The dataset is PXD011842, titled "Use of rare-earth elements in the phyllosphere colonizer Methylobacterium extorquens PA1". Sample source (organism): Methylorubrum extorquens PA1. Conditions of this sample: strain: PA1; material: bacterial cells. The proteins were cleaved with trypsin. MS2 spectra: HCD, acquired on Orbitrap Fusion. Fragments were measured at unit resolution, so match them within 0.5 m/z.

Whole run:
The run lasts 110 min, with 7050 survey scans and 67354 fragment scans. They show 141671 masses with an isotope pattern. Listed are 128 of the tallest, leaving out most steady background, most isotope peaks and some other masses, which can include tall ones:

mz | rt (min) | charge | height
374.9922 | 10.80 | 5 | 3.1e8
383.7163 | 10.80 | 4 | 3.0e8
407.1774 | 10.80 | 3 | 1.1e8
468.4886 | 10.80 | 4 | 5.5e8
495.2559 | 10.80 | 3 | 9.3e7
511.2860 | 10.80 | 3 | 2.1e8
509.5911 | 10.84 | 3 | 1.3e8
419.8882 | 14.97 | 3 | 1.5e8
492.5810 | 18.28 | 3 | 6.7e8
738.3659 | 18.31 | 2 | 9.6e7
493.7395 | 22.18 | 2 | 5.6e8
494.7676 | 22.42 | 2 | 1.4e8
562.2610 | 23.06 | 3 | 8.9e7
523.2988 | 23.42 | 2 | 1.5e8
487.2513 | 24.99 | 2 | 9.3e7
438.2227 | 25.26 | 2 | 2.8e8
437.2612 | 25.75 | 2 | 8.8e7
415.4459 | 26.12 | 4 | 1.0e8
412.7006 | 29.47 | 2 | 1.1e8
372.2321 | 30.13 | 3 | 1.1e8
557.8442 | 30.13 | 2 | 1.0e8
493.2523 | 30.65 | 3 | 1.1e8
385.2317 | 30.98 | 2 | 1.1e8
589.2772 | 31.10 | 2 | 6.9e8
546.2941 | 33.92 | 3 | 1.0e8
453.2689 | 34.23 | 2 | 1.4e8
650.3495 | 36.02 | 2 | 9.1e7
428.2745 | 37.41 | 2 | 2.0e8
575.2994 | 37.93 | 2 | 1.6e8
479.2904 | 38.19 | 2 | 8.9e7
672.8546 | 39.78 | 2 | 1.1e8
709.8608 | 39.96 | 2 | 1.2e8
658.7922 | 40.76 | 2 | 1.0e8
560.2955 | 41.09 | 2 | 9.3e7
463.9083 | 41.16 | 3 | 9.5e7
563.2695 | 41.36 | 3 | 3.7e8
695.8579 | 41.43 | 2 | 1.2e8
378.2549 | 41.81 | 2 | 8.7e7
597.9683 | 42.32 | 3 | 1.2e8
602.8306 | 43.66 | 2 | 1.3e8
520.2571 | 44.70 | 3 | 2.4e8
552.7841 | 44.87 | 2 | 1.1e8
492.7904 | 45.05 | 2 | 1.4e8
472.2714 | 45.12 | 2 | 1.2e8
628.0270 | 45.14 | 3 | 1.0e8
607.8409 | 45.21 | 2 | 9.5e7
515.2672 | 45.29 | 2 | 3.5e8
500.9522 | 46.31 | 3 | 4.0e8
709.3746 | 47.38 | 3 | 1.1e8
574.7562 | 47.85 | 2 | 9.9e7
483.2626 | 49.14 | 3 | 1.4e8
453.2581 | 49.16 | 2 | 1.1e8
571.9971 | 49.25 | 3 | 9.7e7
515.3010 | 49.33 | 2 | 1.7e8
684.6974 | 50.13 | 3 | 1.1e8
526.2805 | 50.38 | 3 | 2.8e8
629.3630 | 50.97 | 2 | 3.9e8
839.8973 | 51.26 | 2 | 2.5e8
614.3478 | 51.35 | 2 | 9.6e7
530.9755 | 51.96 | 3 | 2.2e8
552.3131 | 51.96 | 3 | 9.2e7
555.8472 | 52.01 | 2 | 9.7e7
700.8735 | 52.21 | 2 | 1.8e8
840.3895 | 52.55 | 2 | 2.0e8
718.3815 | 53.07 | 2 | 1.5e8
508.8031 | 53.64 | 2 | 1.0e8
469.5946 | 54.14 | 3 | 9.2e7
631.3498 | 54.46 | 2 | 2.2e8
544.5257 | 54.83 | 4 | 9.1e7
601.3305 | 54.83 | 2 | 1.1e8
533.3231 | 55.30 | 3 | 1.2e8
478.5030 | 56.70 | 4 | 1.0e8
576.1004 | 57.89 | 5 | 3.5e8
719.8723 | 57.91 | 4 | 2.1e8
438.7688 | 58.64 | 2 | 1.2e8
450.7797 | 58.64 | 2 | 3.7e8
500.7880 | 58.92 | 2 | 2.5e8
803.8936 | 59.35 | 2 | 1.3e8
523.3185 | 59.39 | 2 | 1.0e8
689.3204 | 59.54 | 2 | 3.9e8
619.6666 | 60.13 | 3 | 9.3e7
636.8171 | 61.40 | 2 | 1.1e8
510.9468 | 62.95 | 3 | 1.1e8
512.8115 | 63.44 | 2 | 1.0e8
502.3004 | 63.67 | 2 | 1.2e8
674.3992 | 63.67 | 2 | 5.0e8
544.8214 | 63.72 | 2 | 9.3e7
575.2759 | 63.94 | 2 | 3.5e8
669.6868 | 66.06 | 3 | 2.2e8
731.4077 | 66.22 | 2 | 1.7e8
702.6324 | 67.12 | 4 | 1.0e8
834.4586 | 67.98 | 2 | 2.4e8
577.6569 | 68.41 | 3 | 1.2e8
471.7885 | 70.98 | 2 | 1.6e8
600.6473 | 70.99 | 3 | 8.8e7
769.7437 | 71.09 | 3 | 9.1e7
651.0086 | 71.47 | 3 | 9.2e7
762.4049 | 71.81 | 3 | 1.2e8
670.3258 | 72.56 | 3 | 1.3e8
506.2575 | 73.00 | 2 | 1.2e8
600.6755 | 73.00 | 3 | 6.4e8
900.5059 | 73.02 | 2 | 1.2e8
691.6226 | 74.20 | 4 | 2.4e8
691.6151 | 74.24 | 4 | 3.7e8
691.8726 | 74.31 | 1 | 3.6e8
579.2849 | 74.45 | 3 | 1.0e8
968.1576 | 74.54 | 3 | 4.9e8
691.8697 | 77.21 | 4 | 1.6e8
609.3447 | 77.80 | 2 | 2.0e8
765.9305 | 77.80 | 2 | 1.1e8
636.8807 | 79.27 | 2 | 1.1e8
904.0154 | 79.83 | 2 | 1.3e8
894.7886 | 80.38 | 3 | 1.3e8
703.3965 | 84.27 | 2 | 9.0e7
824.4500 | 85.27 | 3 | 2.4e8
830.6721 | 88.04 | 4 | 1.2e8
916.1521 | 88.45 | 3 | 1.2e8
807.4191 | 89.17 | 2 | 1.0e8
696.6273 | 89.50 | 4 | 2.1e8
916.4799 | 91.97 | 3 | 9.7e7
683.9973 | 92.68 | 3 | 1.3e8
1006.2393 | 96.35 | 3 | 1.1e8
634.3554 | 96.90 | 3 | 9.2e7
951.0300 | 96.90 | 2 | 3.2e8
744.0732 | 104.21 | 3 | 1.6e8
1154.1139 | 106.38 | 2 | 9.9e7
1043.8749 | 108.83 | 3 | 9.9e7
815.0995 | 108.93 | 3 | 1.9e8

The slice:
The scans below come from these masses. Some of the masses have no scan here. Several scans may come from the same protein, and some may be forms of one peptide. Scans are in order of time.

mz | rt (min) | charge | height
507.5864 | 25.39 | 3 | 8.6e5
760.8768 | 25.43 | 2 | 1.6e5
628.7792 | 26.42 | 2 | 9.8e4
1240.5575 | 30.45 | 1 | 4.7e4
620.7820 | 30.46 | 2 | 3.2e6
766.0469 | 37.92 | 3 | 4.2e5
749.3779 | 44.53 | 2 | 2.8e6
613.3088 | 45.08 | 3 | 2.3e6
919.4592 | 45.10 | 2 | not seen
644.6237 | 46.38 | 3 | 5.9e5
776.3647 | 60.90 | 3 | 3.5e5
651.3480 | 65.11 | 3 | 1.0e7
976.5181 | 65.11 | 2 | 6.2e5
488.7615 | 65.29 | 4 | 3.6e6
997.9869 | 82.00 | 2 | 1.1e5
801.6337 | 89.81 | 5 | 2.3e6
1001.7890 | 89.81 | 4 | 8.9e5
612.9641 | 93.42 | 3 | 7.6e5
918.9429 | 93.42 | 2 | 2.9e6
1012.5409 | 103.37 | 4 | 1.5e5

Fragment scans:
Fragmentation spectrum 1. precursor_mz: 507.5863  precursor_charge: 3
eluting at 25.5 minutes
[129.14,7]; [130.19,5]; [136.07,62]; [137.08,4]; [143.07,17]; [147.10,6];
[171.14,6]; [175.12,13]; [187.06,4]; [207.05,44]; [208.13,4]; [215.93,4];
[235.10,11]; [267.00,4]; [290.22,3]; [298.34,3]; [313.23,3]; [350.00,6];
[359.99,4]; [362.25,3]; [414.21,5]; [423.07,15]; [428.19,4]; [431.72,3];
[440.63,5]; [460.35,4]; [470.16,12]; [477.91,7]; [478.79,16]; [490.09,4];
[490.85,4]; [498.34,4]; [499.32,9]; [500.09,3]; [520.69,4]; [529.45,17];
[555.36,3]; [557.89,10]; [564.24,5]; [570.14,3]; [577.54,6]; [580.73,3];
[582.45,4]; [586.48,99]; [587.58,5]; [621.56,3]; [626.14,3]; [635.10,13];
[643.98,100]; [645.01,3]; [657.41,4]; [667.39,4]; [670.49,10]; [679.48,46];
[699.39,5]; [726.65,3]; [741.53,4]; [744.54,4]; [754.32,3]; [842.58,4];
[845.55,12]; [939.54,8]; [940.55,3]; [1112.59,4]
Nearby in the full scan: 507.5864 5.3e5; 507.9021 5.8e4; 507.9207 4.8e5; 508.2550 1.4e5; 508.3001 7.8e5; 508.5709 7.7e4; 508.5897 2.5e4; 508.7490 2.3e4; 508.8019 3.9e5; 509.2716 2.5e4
Peptide: YADGGTPTAQLRDR - firm
Fragment ions: {"imm Y": 136.07, "y1": 175.12, "a2": 207.05, "b2": 235.10, "y2": 290.22, "b3": 350.00, "y3-H2O": 428.19, "y8-H2O(2+) or y8-NH3(2+)": 470.16, "y8(2+)": 478.79, "y9(2+) or b11-H2O(2+)": 529.45, "y10(2+)": 557.89, "y11(2+)": 586.48, "y12-H2O(2+)": 635.10, "y12(2+)": 643.98, "y13-H2O(2+) or y5-NH3": 670.49, "y13(2+)": 679.48}

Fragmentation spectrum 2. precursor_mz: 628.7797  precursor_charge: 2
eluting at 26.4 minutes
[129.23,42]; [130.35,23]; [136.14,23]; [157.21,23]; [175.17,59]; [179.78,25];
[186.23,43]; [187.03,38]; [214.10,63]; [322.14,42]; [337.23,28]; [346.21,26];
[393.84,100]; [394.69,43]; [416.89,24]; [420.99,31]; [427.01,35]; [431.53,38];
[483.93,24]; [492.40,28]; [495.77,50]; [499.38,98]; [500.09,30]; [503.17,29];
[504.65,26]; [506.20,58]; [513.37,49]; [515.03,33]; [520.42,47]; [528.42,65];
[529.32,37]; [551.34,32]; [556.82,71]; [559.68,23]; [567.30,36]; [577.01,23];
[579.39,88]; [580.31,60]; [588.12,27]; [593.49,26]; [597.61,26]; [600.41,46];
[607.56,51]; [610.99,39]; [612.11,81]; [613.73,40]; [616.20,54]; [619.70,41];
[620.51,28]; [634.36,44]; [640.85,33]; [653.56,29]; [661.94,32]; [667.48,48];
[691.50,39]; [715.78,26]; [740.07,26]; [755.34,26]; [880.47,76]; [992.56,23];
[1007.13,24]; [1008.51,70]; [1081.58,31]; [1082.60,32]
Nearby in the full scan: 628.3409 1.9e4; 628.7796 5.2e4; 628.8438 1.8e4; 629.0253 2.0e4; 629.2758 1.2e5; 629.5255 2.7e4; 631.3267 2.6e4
Peptide: TM(ox)QNNC(cam)AVFR - good
Fragment ions: {"y1-H2O": 157.21, "y1": 175.17, "y2": 322.14, "y4": 492.40, "y8(2+)": 504.65, "b5-NH3": 588.12, "parent-H2O(2+)": 619.70, "y7": 880.47, "y8": 1008.51, "b9": 1082.60}

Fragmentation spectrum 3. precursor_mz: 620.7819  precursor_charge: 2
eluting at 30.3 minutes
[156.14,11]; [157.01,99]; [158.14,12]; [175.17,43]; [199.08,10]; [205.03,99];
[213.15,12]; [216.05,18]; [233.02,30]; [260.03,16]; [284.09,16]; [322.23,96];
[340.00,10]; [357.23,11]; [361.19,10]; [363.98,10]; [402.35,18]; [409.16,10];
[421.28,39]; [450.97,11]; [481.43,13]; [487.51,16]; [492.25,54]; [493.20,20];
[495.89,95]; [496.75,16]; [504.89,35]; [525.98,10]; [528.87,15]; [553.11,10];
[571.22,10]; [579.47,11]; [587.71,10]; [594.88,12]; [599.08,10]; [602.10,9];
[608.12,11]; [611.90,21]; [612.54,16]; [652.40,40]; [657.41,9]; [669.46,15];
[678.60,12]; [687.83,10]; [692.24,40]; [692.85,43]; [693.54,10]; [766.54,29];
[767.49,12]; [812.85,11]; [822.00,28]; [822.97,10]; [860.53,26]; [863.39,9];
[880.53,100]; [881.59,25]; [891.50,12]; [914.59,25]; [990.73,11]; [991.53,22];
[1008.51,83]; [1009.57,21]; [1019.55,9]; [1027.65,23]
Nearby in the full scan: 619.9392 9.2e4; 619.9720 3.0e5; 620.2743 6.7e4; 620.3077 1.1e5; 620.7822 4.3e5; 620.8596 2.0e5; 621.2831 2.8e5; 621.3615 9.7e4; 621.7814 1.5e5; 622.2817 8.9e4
Relative to scan 2, this peptide measures about 16.00 Da lighter. The peaks in common include that scan's y1, y2, y4, y7, y8 and y8(2+).
Peptide: TMQNNC(cam)AVFR - firm
Fragment ions: {"y1": 175.17, "a2": 205.03, "b2": 233.02, "y2": 322.23, "b3": 361.19, "y3": 421.28, "y4": 492.25, "y4 13C": 493.20, "y8(2+)": 504.89, "b5-H2O": 571.22, "parent-H2O(2+)": 611.90, "y5": 652.40, "y6": 766.54, "y6 13C": 767.49, "y7-NH3": 863.39, "y7": 880.53, "y7 13C": 881.59, "y8-NH3": 991.53, "y8": 1008.51, "y8 13C": 1009.57}

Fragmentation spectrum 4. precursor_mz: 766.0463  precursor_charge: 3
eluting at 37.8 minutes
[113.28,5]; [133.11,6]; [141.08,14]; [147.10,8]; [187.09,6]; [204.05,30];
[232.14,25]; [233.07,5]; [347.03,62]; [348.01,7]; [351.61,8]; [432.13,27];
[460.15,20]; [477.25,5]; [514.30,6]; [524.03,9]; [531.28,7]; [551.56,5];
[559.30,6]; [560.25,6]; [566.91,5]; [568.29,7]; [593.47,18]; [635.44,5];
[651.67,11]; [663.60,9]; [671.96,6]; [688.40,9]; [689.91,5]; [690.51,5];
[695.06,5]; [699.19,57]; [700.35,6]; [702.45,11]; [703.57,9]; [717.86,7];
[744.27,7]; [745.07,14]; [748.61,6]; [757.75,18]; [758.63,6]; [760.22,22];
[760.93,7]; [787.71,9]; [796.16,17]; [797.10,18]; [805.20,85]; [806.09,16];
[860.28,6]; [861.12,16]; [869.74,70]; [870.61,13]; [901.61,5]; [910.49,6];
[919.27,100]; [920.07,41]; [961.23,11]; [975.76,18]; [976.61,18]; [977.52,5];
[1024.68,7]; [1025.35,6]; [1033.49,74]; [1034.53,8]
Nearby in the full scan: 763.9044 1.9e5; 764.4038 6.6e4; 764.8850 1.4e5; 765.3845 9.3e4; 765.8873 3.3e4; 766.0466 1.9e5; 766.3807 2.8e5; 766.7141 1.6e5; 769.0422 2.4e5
Peptide: C(cam)ADIVEPDARQPELPKGSADK - firm
Fragment ions: {"a1": 133.11, "y1": 147.10, "a2": 204.05, "b2": 232.14, "b3": 347.03, "a4": 432.13, "b4": 460.15, "y5": 477.25, "b5": 559.30, "y12(2+)": 663.60, "b6": 688.40, "y13(2+)": 699.19, "y7": 702.45, "parent-H2O(3+)": 760.22, "y15-H2O(2+)": 796.16, "y15(2+)": 805.20, "y16(2+)": 869.74, "y17(2+)": 919.27, "y18(2+)": 975.76, "y19(2+)": 1033.49}

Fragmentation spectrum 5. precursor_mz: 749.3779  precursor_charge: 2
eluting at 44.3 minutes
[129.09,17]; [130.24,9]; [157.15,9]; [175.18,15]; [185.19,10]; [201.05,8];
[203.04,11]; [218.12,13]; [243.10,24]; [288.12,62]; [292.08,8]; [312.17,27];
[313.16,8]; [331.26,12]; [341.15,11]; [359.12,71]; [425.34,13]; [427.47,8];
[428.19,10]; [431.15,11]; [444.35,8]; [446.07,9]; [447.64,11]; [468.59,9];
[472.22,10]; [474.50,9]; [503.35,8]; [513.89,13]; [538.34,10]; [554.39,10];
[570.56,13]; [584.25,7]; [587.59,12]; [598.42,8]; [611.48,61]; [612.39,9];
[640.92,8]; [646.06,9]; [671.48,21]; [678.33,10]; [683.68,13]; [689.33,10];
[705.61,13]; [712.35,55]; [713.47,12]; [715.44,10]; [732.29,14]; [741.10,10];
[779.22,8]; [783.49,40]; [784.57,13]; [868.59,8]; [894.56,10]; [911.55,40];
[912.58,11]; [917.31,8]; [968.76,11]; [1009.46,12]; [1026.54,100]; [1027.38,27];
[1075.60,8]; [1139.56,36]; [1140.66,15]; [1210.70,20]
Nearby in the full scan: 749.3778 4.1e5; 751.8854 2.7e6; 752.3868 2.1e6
Peptide: GVMAIDQATGEIHR - firm
Fragment ions: {"a2": 129.09, "b2": 157.15, "y1": 175.18, "b3": 288.12, "y2": 312.17, "a4": 331.26, "b4-H2O": 341.15, "b4": 359.12, "y3": 425.34, "a5": 444.35, "b5": 472.22, "y9(2+)": 513.89, "y4": 554.39, "y10(2+)": 570.56, "y5": 611.48, "y5 13C": 612.39, "y12(2+)": 671.48, "y6": 712.35, "y6 13C": 713.47, "b7": 715.44, "y7": 783.49, "y7 13C": 784.57, "y8": 911.55, "y8 13C": 912.58, "y9": 1026.54, "y9 13C": 1027.38, "y10": 1139.56, "y10 13C": 1140.66, "y11": 1210.70}

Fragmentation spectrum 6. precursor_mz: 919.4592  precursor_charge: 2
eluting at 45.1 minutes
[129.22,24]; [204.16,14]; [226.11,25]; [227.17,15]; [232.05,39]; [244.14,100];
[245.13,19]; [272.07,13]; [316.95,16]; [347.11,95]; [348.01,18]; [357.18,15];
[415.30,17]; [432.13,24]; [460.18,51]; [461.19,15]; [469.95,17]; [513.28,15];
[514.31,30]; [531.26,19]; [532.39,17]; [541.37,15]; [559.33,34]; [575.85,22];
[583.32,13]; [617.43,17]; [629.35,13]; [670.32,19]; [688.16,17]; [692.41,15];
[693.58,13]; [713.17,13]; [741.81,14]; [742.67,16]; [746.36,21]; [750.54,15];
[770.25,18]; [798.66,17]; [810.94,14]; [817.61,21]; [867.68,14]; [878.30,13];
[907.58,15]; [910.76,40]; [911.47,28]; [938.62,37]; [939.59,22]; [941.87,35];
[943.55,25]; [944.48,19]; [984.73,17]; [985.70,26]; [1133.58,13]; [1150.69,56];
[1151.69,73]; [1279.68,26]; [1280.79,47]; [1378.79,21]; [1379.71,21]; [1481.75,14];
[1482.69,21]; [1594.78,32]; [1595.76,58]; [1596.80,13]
Against scan 4, the neutral mass is about 458.21 Da lighter. Shared peaks include scan 4's b2, b3, b4, b5 and b6. Moved by the same mass, divided by the ion's charge: that scan's y7 to 244.14 (y2 here), y13(2+) to 469.95 (y8(2+) here), y15(2+) to 575.85 (y10(2+) here), y18(2+) to 746.36 (y13(2+) here).
Peptide: C(cam)ADIVEPDARQPELPK - firm
Fragment ions: {"a2": 204.16, "y2-H2O": 226.11, "b2": 232.05, "y2": 244.14, "b3": 347.11, "y3": 357.18, "a4": 432.13, "b4": 460.18, "b4 13C": 461.19, "y8(2+)": 469.95, "a5": 531.26, "b5-H2O": 541.37, "b5": 559.33, "y10(2+)": 575.85, "y5": 583.32, "b6-H2O": 670.32, "b6": 688.16, "y13(2+)": 746.36, "parent-H2O(2+)": 910.76, "y8": 938.62, "y8 13C": 939.59, "y10-NH3": 1133.58, "y10": 1150.69, "y11": 1279.68, "y12": 1378.79, "y12 13C": 1379.71, "b13": 1481.75, "b14": 1594.78}

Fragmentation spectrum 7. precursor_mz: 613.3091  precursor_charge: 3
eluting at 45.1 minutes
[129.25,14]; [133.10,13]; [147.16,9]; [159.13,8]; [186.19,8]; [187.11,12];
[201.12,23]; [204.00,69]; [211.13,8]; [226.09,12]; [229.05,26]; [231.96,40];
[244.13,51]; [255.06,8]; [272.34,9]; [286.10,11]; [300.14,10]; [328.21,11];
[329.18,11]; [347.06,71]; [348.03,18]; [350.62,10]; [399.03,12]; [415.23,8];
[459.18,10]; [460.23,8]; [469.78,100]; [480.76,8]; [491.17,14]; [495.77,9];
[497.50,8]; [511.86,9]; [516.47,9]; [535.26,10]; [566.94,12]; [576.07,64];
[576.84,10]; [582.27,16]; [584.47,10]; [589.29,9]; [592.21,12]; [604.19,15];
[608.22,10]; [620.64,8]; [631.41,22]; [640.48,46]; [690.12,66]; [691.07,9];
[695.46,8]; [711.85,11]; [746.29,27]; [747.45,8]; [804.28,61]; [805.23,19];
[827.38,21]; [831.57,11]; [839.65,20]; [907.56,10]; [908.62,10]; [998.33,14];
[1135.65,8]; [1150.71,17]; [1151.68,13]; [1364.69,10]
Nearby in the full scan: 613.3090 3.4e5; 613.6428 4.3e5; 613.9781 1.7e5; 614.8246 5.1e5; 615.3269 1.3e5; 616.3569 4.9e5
The same neutral mass as scan 6, in a different charge state and at about the same time. Shared peaks include scan 6's b2, b3, y2, y8(2+), y10, y10(2+) and y13(2+).
Peptide: C(cam)ADIVEPDARQPELPK - firm
Fragment ions: {"a1": 133.10, "y1": 147.16, "a2": 204.00, "y2-H2O": 226.09, "b2": 231.96, "y2": 244.13, "b3": 347.06, "y8(2+)": 469.78, "y10-H2O(2+)": 566.94, "y10(2+)": 576.07, "y11-H2O(2+)": 631.41, "y11(2+)": 640.48, "y12(2+)": 690.12, "y13(2+)": 746.29, "y14(2+)": 804.28, "y15(2+)": 839.65, "y10": 1150.71, "y10 13C": 1151.68}

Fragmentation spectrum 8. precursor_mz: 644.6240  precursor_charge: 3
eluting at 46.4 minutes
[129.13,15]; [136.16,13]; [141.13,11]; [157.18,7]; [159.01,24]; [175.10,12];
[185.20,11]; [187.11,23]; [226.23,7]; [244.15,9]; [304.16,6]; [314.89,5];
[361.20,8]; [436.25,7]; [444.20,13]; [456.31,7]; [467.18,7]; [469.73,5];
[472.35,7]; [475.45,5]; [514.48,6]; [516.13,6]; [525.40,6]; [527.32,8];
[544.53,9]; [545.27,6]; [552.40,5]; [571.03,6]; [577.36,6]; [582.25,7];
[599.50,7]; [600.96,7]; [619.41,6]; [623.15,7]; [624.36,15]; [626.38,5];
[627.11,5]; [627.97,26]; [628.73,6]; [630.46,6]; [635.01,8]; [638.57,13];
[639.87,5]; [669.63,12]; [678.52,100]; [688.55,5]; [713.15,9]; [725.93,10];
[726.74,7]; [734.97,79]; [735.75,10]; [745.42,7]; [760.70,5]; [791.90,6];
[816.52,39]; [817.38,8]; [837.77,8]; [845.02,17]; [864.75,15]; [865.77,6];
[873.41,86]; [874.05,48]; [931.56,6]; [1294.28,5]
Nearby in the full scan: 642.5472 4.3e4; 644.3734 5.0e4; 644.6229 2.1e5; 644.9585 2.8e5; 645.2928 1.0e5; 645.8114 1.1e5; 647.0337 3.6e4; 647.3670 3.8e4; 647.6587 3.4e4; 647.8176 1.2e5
Peptide: GEGGYLTNSEGERFMER - firm
Fragment ions: {"imm Y": 136.16, "y1-H2O": 157.18, "a2": 159.01, "y1": 175.10, "b2": 187.11, "b3-H2O": 226.23, "b3": 244.15, "y2": 304.16, "a5": 436.25, "y8(2+)": 527.32, "y9(2+)": 571.03, "b6": 577.36, "y4": 582.25, "y10(2+)": 627.97, "parent-H2O(3+)": 638.57, "y11-H2O(2+)": 669.63, "y11(2+)": 678.52, "y12-H2O(2+)": 725.93, "y12(2+)": 734.97, "y13(2+)": 816.52, "y14(2+)": 845.02, "y15-H2O(2+) or y15-NH3(2+)": 864.75, "y15(2+)": 873.41}

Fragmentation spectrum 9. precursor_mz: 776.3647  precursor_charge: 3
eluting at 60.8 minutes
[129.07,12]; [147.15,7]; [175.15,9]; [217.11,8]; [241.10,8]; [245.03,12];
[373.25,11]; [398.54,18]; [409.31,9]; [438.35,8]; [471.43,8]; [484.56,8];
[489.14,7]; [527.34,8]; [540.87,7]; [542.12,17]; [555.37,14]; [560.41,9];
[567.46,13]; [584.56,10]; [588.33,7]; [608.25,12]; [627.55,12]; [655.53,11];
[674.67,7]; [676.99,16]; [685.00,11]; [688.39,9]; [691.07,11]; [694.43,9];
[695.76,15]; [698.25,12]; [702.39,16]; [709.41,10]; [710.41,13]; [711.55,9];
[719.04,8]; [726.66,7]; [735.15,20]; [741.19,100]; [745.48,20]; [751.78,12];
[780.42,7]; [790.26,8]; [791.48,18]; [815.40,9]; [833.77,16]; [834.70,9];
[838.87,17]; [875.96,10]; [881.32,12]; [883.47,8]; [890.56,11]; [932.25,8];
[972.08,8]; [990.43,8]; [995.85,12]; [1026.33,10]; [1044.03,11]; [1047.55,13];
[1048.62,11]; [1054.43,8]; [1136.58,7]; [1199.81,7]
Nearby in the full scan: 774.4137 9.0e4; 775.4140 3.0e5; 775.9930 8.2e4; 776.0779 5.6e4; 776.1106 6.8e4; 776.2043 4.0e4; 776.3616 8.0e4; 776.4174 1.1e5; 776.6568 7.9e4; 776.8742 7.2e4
Peptide: SHTVAAQGGISASLGNMGPDDWR - good
Fragment ions: {"y1": 175.15, "b12(2+)": 540.87, "b6": 567.46, "b13(2+)": 584.56, "y5": 688.39, "b16(2+)": 726.66, "y6": 745.48, "b9-H2O": 791.48, "y17(2+)": 881.32, "y8": 990.43, "y9": 1047.55, "y9 13C": 1048.62}

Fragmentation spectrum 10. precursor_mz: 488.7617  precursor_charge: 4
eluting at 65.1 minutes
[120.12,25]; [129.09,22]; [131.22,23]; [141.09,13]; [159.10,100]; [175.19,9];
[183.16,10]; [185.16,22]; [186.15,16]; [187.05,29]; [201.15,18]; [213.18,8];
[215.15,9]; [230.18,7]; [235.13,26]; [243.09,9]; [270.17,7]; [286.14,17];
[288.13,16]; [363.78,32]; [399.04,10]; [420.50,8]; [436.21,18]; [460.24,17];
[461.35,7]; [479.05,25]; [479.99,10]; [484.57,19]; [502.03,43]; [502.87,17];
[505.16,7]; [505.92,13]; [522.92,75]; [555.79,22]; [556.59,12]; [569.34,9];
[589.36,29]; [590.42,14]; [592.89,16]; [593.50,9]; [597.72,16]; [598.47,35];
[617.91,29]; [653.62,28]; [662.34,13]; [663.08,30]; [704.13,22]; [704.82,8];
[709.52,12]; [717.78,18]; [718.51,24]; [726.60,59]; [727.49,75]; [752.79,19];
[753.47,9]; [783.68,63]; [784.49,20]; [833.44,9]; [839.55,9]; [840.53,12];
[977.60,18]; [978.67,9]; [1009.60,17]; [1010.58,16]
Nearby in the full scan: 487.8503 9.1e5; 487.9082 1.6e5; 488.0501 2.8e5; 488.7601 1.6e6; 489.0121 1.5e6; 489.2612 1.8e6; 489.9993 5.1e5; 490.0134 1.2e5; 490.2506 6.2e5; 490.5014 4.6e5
Peptide: TGEVLEEGKGLIHEVWR - firm
Fragment ions: {"a2": 131.22, "b2-H2O": 141.09, "y1": 175.19, "b3-H2O": 270.17, "b3": 288.13, "y5(2+)": 363.78, "y6(2+)": 420.50, "y3": 460.24, "y3 13C": 461.35, "parent-H2O(4+)": 484.57, "y8(2+)": 505.16, "y13(3+)": 522.92, "y9(2+)": 569.34, "y4": 589.36, "y4 13C": 590.42, "y16(3+)": 617.91, "y11(2+)": 662.34, "y5": 726.60, "y13(2+)": 783.68, "y14(2+)": 833.44, "y6": 839.55, "y8": 1009.60}

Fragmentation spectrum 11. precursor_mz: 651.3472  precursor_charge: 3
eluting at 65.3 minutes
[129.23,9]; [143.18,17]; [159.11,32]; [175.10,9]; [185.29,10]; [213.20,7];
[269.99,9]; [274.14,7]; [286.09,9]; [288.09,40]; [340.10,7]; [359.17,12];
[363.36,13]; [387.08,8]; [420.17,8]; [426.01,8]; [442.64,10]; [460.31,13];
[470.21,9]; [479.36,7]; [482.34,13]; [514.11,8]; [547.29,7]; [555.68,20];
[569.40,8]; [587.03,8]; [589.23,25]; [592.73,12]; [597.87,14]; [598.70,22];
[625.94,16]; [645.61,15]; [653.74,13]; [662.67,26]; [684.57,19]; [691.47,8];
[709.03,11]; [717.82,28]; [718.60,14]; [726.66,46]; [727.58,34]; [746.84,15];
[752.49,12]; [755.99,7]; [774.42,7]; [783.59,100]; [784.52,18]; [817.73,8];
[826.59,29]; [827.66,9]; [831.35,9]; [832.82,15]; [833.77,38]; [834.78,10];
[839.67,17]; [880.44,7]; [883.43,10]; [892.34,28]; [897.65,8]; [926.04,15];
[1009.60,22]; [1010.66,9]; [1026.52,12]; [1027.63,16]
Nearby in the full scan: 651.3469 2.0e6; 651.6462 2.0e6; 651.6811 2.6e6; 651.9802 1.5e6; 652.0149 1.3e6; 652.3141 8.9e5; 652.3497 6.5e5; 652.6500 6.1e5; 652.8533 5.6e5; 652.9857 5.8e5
The same neutral mass as scan 10, in a different charge state and at about the same time. Recurring here: scan 10's y1, y3, y4, y6, y8, y9(2+), y11(2+) and y13(2+).
Peptide: TGEVLEEGKGLIHEVWR - firm
Fragment ions: {"y1": 175.10, "b3": 288.09, "b4": 387.08, "y3": 460.31, "b5-H2O": 482.34, "y9(2+)": 569.40, "y4": 589.23, "y10(2+)": 597.87, "parent-H2O(3+)": 645.61, "y11(2+)": 662.67, "y5 or y12(2+)": 726.66, "b14(2+)": 746.84, "y13-H2O(2+)": 774.42, "y13(2+)": 783.59, "y6": 839.67, "b16-H2O(2+)": 880.44, "y15(2+)": 897.65, "y16(2+)": 926.04, "y8": 1009.60, "y8 13C": 1010.66}

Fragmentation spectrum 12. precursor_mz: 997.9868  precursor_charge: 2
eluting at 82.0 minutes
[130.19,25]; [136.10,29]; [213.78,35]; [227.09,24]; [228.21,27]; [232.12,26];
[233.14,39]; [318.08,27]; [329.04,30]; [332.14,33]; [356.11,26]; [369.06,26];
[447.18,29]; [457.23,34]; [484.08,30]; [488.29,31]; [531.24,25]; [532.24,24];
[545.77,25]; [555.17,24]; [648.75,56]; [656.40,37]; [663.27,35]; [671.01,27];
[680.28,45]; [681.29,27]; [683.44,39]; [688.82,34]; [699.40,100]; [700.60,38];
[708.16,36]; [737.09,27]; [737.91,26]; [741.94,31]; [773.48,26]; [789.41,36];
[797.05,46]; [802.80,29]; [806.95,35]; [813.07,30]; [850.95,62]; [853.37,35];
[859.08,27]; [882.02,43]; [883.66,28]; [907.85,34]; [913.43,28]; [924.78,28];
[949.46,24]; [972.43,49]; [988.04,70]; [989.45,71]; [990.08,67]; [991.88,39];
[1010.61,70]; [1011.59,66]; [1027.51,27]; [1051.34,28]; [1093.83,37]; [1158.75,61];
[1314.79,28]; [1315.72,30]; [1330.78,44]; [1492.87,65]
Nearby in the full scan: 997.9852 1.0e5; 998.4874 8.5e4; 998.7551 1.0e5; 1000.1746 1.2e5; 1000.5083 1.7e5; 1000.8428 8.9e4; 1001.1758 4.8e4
Peptide: TC(cam)FTGLSAFPITPASPDGR - good
Fragment ions: {"y2": 232.12, "y9(2+)": 457.23, "y5": 531.24, "b6": 680.28, "y7": 699.40, "y7 13C": 700.60, "y9": 913.43, "parent-H2O(2+)": 989.45, "y10": 1010.61, "y13": 1315.72}

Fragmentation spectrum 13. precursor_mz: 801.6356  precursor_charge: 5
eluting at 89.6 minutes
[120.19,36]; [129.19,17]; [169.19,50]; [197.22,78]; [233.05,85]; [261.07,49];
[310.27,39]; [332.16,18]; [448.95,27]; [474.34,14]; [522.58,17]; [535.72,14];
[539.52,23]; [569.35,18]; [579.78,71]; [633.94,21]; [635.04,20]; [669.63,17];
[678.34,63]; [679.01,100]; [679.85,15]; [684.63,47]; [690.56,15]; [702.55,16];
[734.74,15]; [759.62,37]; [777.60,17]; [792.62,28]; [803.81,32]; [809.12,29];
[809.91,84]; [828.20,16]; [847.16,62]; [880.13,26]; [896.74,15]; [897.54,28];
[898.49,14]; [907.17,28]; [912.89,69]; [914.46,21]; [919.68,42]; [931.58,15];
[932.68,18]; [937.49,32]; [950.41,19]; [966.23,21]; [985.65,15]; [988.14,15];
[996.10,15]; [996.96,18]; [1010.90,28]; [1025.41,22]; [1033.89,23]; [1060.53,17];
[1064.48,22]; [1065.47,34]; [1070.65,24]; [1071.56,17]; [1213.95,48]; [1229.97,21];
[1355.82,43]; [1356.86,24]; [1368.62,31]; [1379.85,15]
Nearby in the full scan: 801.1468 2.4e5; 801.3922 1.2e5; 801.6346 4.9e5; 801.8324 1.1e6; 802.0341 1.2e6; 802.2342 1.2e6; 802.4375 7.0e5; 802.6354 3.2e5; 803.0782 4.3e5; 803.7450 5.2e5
Peptide: IFAGVDVTKEPIPVLPTVHYNMGGIPTNFHGEVLTLK - firm
Fragment ions: {"imm F": 120.19, "y1-H2O": 129.19, "b2": 261.07, "b3": 332.16, "y8(2+)": 448.95, "y4": 474.34, "y9(2+)": 522.58, "b11(2+) or y10(2+)": 579.78, "b13(2+)": 684.63, "y6 or b7": 702.55, "y7": 759.62, "y23(3+)": 847.16, "y24(3+)": 880.13, "y8": 896.74, "b9-NH3 or y17(2+)": 914.46, "b9": 931.58, "y18(2+)": 996.10, "b10": 1060.53, "y19(2+)": 1064.48, "y12": 1355.82, "y12 13C": 1356.86}

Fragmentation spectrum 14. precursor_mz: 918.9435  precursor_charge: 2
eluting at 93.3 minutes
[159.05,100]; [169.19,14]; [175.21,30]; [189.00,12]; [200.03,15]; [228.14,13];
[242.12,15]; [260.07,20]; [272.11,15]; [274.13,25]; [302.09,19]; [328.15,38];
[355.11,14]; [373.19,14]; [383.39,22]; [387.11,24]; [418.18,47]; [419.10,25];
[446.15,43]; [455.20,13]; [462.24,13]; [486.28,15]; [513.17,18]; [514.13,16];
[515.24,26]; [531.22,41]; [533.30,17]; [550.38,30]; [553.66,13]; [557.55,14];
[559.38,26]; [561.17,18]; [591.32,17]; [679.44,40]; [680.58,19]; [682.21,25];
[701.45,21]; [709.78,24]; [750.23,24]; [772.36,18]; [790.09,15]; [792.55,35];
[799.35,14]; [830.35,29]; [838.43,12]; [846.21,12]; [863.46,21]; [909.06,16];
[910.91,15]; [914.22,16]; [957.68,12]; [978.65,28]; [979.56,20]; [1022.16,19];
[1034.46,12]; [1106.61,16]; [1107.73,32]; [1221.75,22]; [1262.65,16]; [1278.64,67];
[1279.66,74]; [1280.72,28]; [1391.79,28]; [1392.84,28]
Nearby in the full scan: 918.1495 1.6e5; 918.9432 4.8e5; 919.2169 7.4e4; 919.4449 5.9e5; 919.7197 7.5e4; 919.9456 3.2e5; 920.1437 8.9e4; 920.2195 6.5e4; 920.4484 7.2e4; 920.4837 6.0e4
Peptide: GSDWLGDQDAIEYLVR - firm
Fragment ions: {"imm W": 159.05, "y1": 175.21, "b3-H2O": 242.12, "b3": 260.07, "y2": 274.13, "y3": 387.11, "a4": 418.18, "b4": 446.15, "a5": 531.22, "y4-NH3": 533.30, "y4": 550.38, "b5": 559.38, "y5": 679.44, "y5 13C": 680.58, "y6": 792.55, "y7": 863.46, "y8": 978.65, "y8 13C": 979.56, "y9": 1106.61, "y10": 1221.75, "y11": 1278.64, "y12": 1391.79, "y12 13C": 1392.84}

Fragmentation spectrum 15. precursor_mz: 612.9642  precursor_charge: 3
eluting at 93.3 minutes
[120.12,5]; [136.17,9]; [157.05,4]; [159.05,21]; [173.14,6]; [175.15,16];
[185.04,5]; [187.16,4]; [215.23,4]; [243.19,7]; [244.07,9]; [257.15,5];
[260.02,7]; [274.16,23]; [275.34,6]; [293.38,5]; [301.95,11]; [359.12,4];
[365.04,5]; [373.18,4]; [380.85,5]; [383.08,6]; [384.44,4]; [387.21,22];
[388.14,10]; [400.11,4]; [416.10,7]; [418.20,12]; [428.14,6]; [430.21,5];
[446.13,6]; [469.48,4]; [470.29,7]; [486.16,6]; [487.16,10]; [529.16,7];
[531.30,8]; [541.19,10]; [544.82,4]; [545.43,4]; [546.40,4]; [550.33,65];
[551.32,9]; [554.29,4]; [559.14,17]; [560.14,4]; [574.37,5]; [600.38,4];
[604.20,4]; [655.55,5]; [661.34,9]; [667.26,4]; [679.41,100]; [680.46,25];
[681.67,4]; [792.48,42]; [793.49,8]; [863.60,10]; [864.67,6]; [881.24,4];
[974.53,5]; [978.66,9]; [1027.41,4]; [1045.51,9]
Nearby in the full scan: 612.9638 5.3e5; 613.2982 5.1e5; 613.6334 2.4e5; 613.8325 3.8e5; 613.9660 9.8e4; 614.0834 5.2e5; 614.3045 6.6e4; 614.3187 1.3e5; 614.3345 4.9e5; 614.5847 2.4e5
Same neutral mass as scan 14, in a different charge state and at about the same time. The peaks in common include scan 14's y1, y2, y3, y4, y5, y6, y7 and y8.
Peptide: GSDWLGDQDAIEYLVR - firm
Fragment ions: {"imm Y": 136.17, "imm W": 159.05, "y1": 175.15, "y2-NH3": 257.15, "b3": 260.02, "y2": 274.16, "y3": 387.21, "a4": 418.20, "b4-H2O": 428.14, "b8(2+)": 430.21, "b4": 446.13, "a5": 531.30, "b5-H2O": 541.19, "y4": 550.33, "y4 13C": 551.32, "b5": 559.14, "b5 13C": 560.14, "y5-H2O": 661.34, "y5": 679.41, "y5 13C": 680.46, "y6": 792.48, "y6 13C": 793.49, "y7": 863.60, "y7 13C": 864.67, "b9": 974.53, "y8": 978.66, "b10-H2O": 1027.41, "b10": 1045.51}

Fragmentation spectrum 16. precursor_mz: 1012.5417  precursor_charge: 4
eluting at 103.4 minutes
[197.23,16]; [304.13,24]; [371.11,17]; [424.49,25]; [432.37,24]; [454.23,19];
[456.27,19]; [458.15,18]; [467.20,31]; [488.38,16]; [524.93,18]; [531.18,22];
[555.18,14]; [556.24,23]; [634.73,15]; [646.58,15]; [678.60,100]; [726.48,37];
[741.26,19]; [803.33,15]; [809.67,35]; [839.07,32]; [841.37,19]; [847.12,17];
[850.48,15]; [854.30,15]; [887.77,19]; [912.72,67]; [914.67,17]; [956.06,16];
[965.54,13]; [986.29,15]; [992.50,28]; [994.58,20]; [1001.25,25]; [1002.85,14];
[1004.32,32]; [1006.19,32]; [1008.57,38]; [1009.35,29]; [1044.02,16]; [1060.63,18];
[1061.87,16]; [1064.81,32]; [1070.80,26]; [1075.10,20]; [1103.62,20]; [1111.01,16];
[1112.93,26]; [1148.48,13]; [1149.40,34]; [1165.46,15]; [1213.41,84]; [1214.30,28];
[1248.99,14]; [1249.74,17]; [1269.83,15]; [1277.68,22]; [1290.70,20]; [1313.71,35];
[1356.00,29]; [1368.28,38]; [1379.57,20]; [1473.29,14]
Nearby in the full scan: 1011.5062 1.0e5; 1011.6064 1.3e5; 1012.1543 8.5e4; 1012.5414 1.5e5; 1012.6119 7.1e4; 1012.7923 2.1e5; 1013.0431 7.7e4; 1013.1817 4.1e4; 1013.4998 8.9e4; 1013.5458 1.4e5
Peptide: (carb)-IFAGVDVTKEPIPVLPTVHYNMGGIPTNFHGEVLTLK - speculative
Fragment ions: {"b2": 304.13, "b4": 432.37, "b5": 531.18, "y12(2+)": 678.60, "y23(3+)": 847.12, "y17(2+)": 914.67, "y19(2+)": 1064.81, "b10": 1103.62, "b20(2+)": 1111.01, "y22(2+)": 1213.41, "y35(3+)": 1248.99, "y23(2+)": 1269.83, "b12": 1313.71, "y12": 1356.00, "y27(2+)": 1473.29}

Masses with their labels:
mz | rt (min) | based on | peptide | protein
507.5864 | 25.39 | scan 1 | YADGGTPTAQLRDR | Succinate dehydrogenase flavoprotein subunit (A0AAX3WE90)
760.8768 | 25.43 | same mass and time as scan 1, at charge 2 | YADGGTPTAQLRDR | Succinate dehydrogenase flavoprotein subunit (A0AAX3WE90)
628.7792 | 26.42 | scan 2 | TM(ox)QNNC(cam)AVFR | Succinate dehydrogenase flavoprotein subunit (A0AAX3WE90)
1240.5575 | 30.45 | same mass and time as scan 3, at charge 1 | TMQNNC(cam)AVFR | Succinate dehydrogenase flavoprotein subunit (A0AAX3WE90)
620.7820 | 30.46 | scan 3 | TMQNNC(cam)AVFR | Succinate dehydrogenase flavoprotein subunit (A0AAX3WE90)
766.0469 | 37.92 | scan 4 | C(cam)ADIVEPDARQPELPKGSADK | Succinate dehydrogenase flavoprotein subunit (A0AAX3WE90)
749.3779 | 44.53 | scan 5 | GVMAIDQATGEIHR | Succinate dehydrogenase flavoprotein subunit (A0AAX3WE90)
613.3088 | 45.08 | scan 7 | C(cam)ADIVEPDARQPELPK | Succinate dehydrogenase flavoprotein subunit (A0AAX3WE90)
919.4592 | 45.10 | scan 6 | C(cam)ADIVEPDARQPELPK | Succinate dehydrogenase flavoprotein subunit (A0AAX3WE90)
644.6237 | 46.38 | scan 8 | GEGGYLTNSEGERFMER | Succinate dehydrogenase flavoprotein subunit (A0AAX3WE90)
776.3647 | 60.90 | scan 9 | SHTVAAQGGISASLGNMGPDDWR | Succinate dehydrogenase flavoprotein subunit (A0AAX3WE90)
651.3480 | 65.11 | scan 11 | TGEVLEEGKGLIHEVWR | Succinate dehydrogenase flavoprotein subunit (A0AAX3WE90)
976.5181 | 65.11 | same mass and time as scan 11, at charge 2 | TGEVLEEGKGLIHEVWR | Succinate dehydrogenase flavoprotein subunit (A0AAX3WE90)
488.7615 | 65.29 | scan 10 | TGEVLEEGKGLIHEVWR | Succinate dehydrogenase flavoprotein subunit (A0AAX3WE90)
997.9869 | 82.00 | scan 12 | TC(cam)FTGLSAFPITPASPDGR | Dihydrodipicolinate synthase family protein (A0AAX3WGX8)
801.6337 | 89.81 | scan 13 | IFAGVDVTKEPIPVLPTVHYNMGGIPTNFHGEVLTLK | Succinate dehydrogenase flavoprotein subunit (A0AAX3WE90)
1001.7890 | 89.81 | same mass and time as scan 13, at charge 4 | IFAGVDVTKEPIPVLPTVHYNMGGIPTNFHGEVLTLK | Succinate dehydrogenase flavoprotein subunit (A0AAX3WE90)
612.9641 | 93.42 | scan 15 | GSDWLGDQDAIEYLVR | Succinate dehydrogenase flavoprotein subunit (A0AAX3WE90)
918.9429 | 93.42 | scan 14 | GSDWLGDQDAIEYLVR | Succinate dehydrogenase flavoprotein subunit (A0AAX3WE90)
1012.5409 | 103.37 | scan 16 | (carb)-IFAGVDVTKEPIPVLPTVHYNMGGIPTNFHGEVLTLK (only a guess) | Succinate dehydrogenase flavoprotein subunit (A0AAX3WE90), if the peptide is right

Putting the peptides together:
- Scans 1, 2, 3, 4, 5, 6, 7, 8, 9, 10, 11, 13, 14 and 15: 10 peptides of Succinate dehydrogenase flavoprotein subunit (KEC54_20315, A0AAX3WE90, Methylorubrum extorquens). These scans cover residues 56-78, 87-102, 191-204, 271-287, 347-383, 430-450, 460-473 and 477-503 of its 605 residues. Scan 16 may belong here too.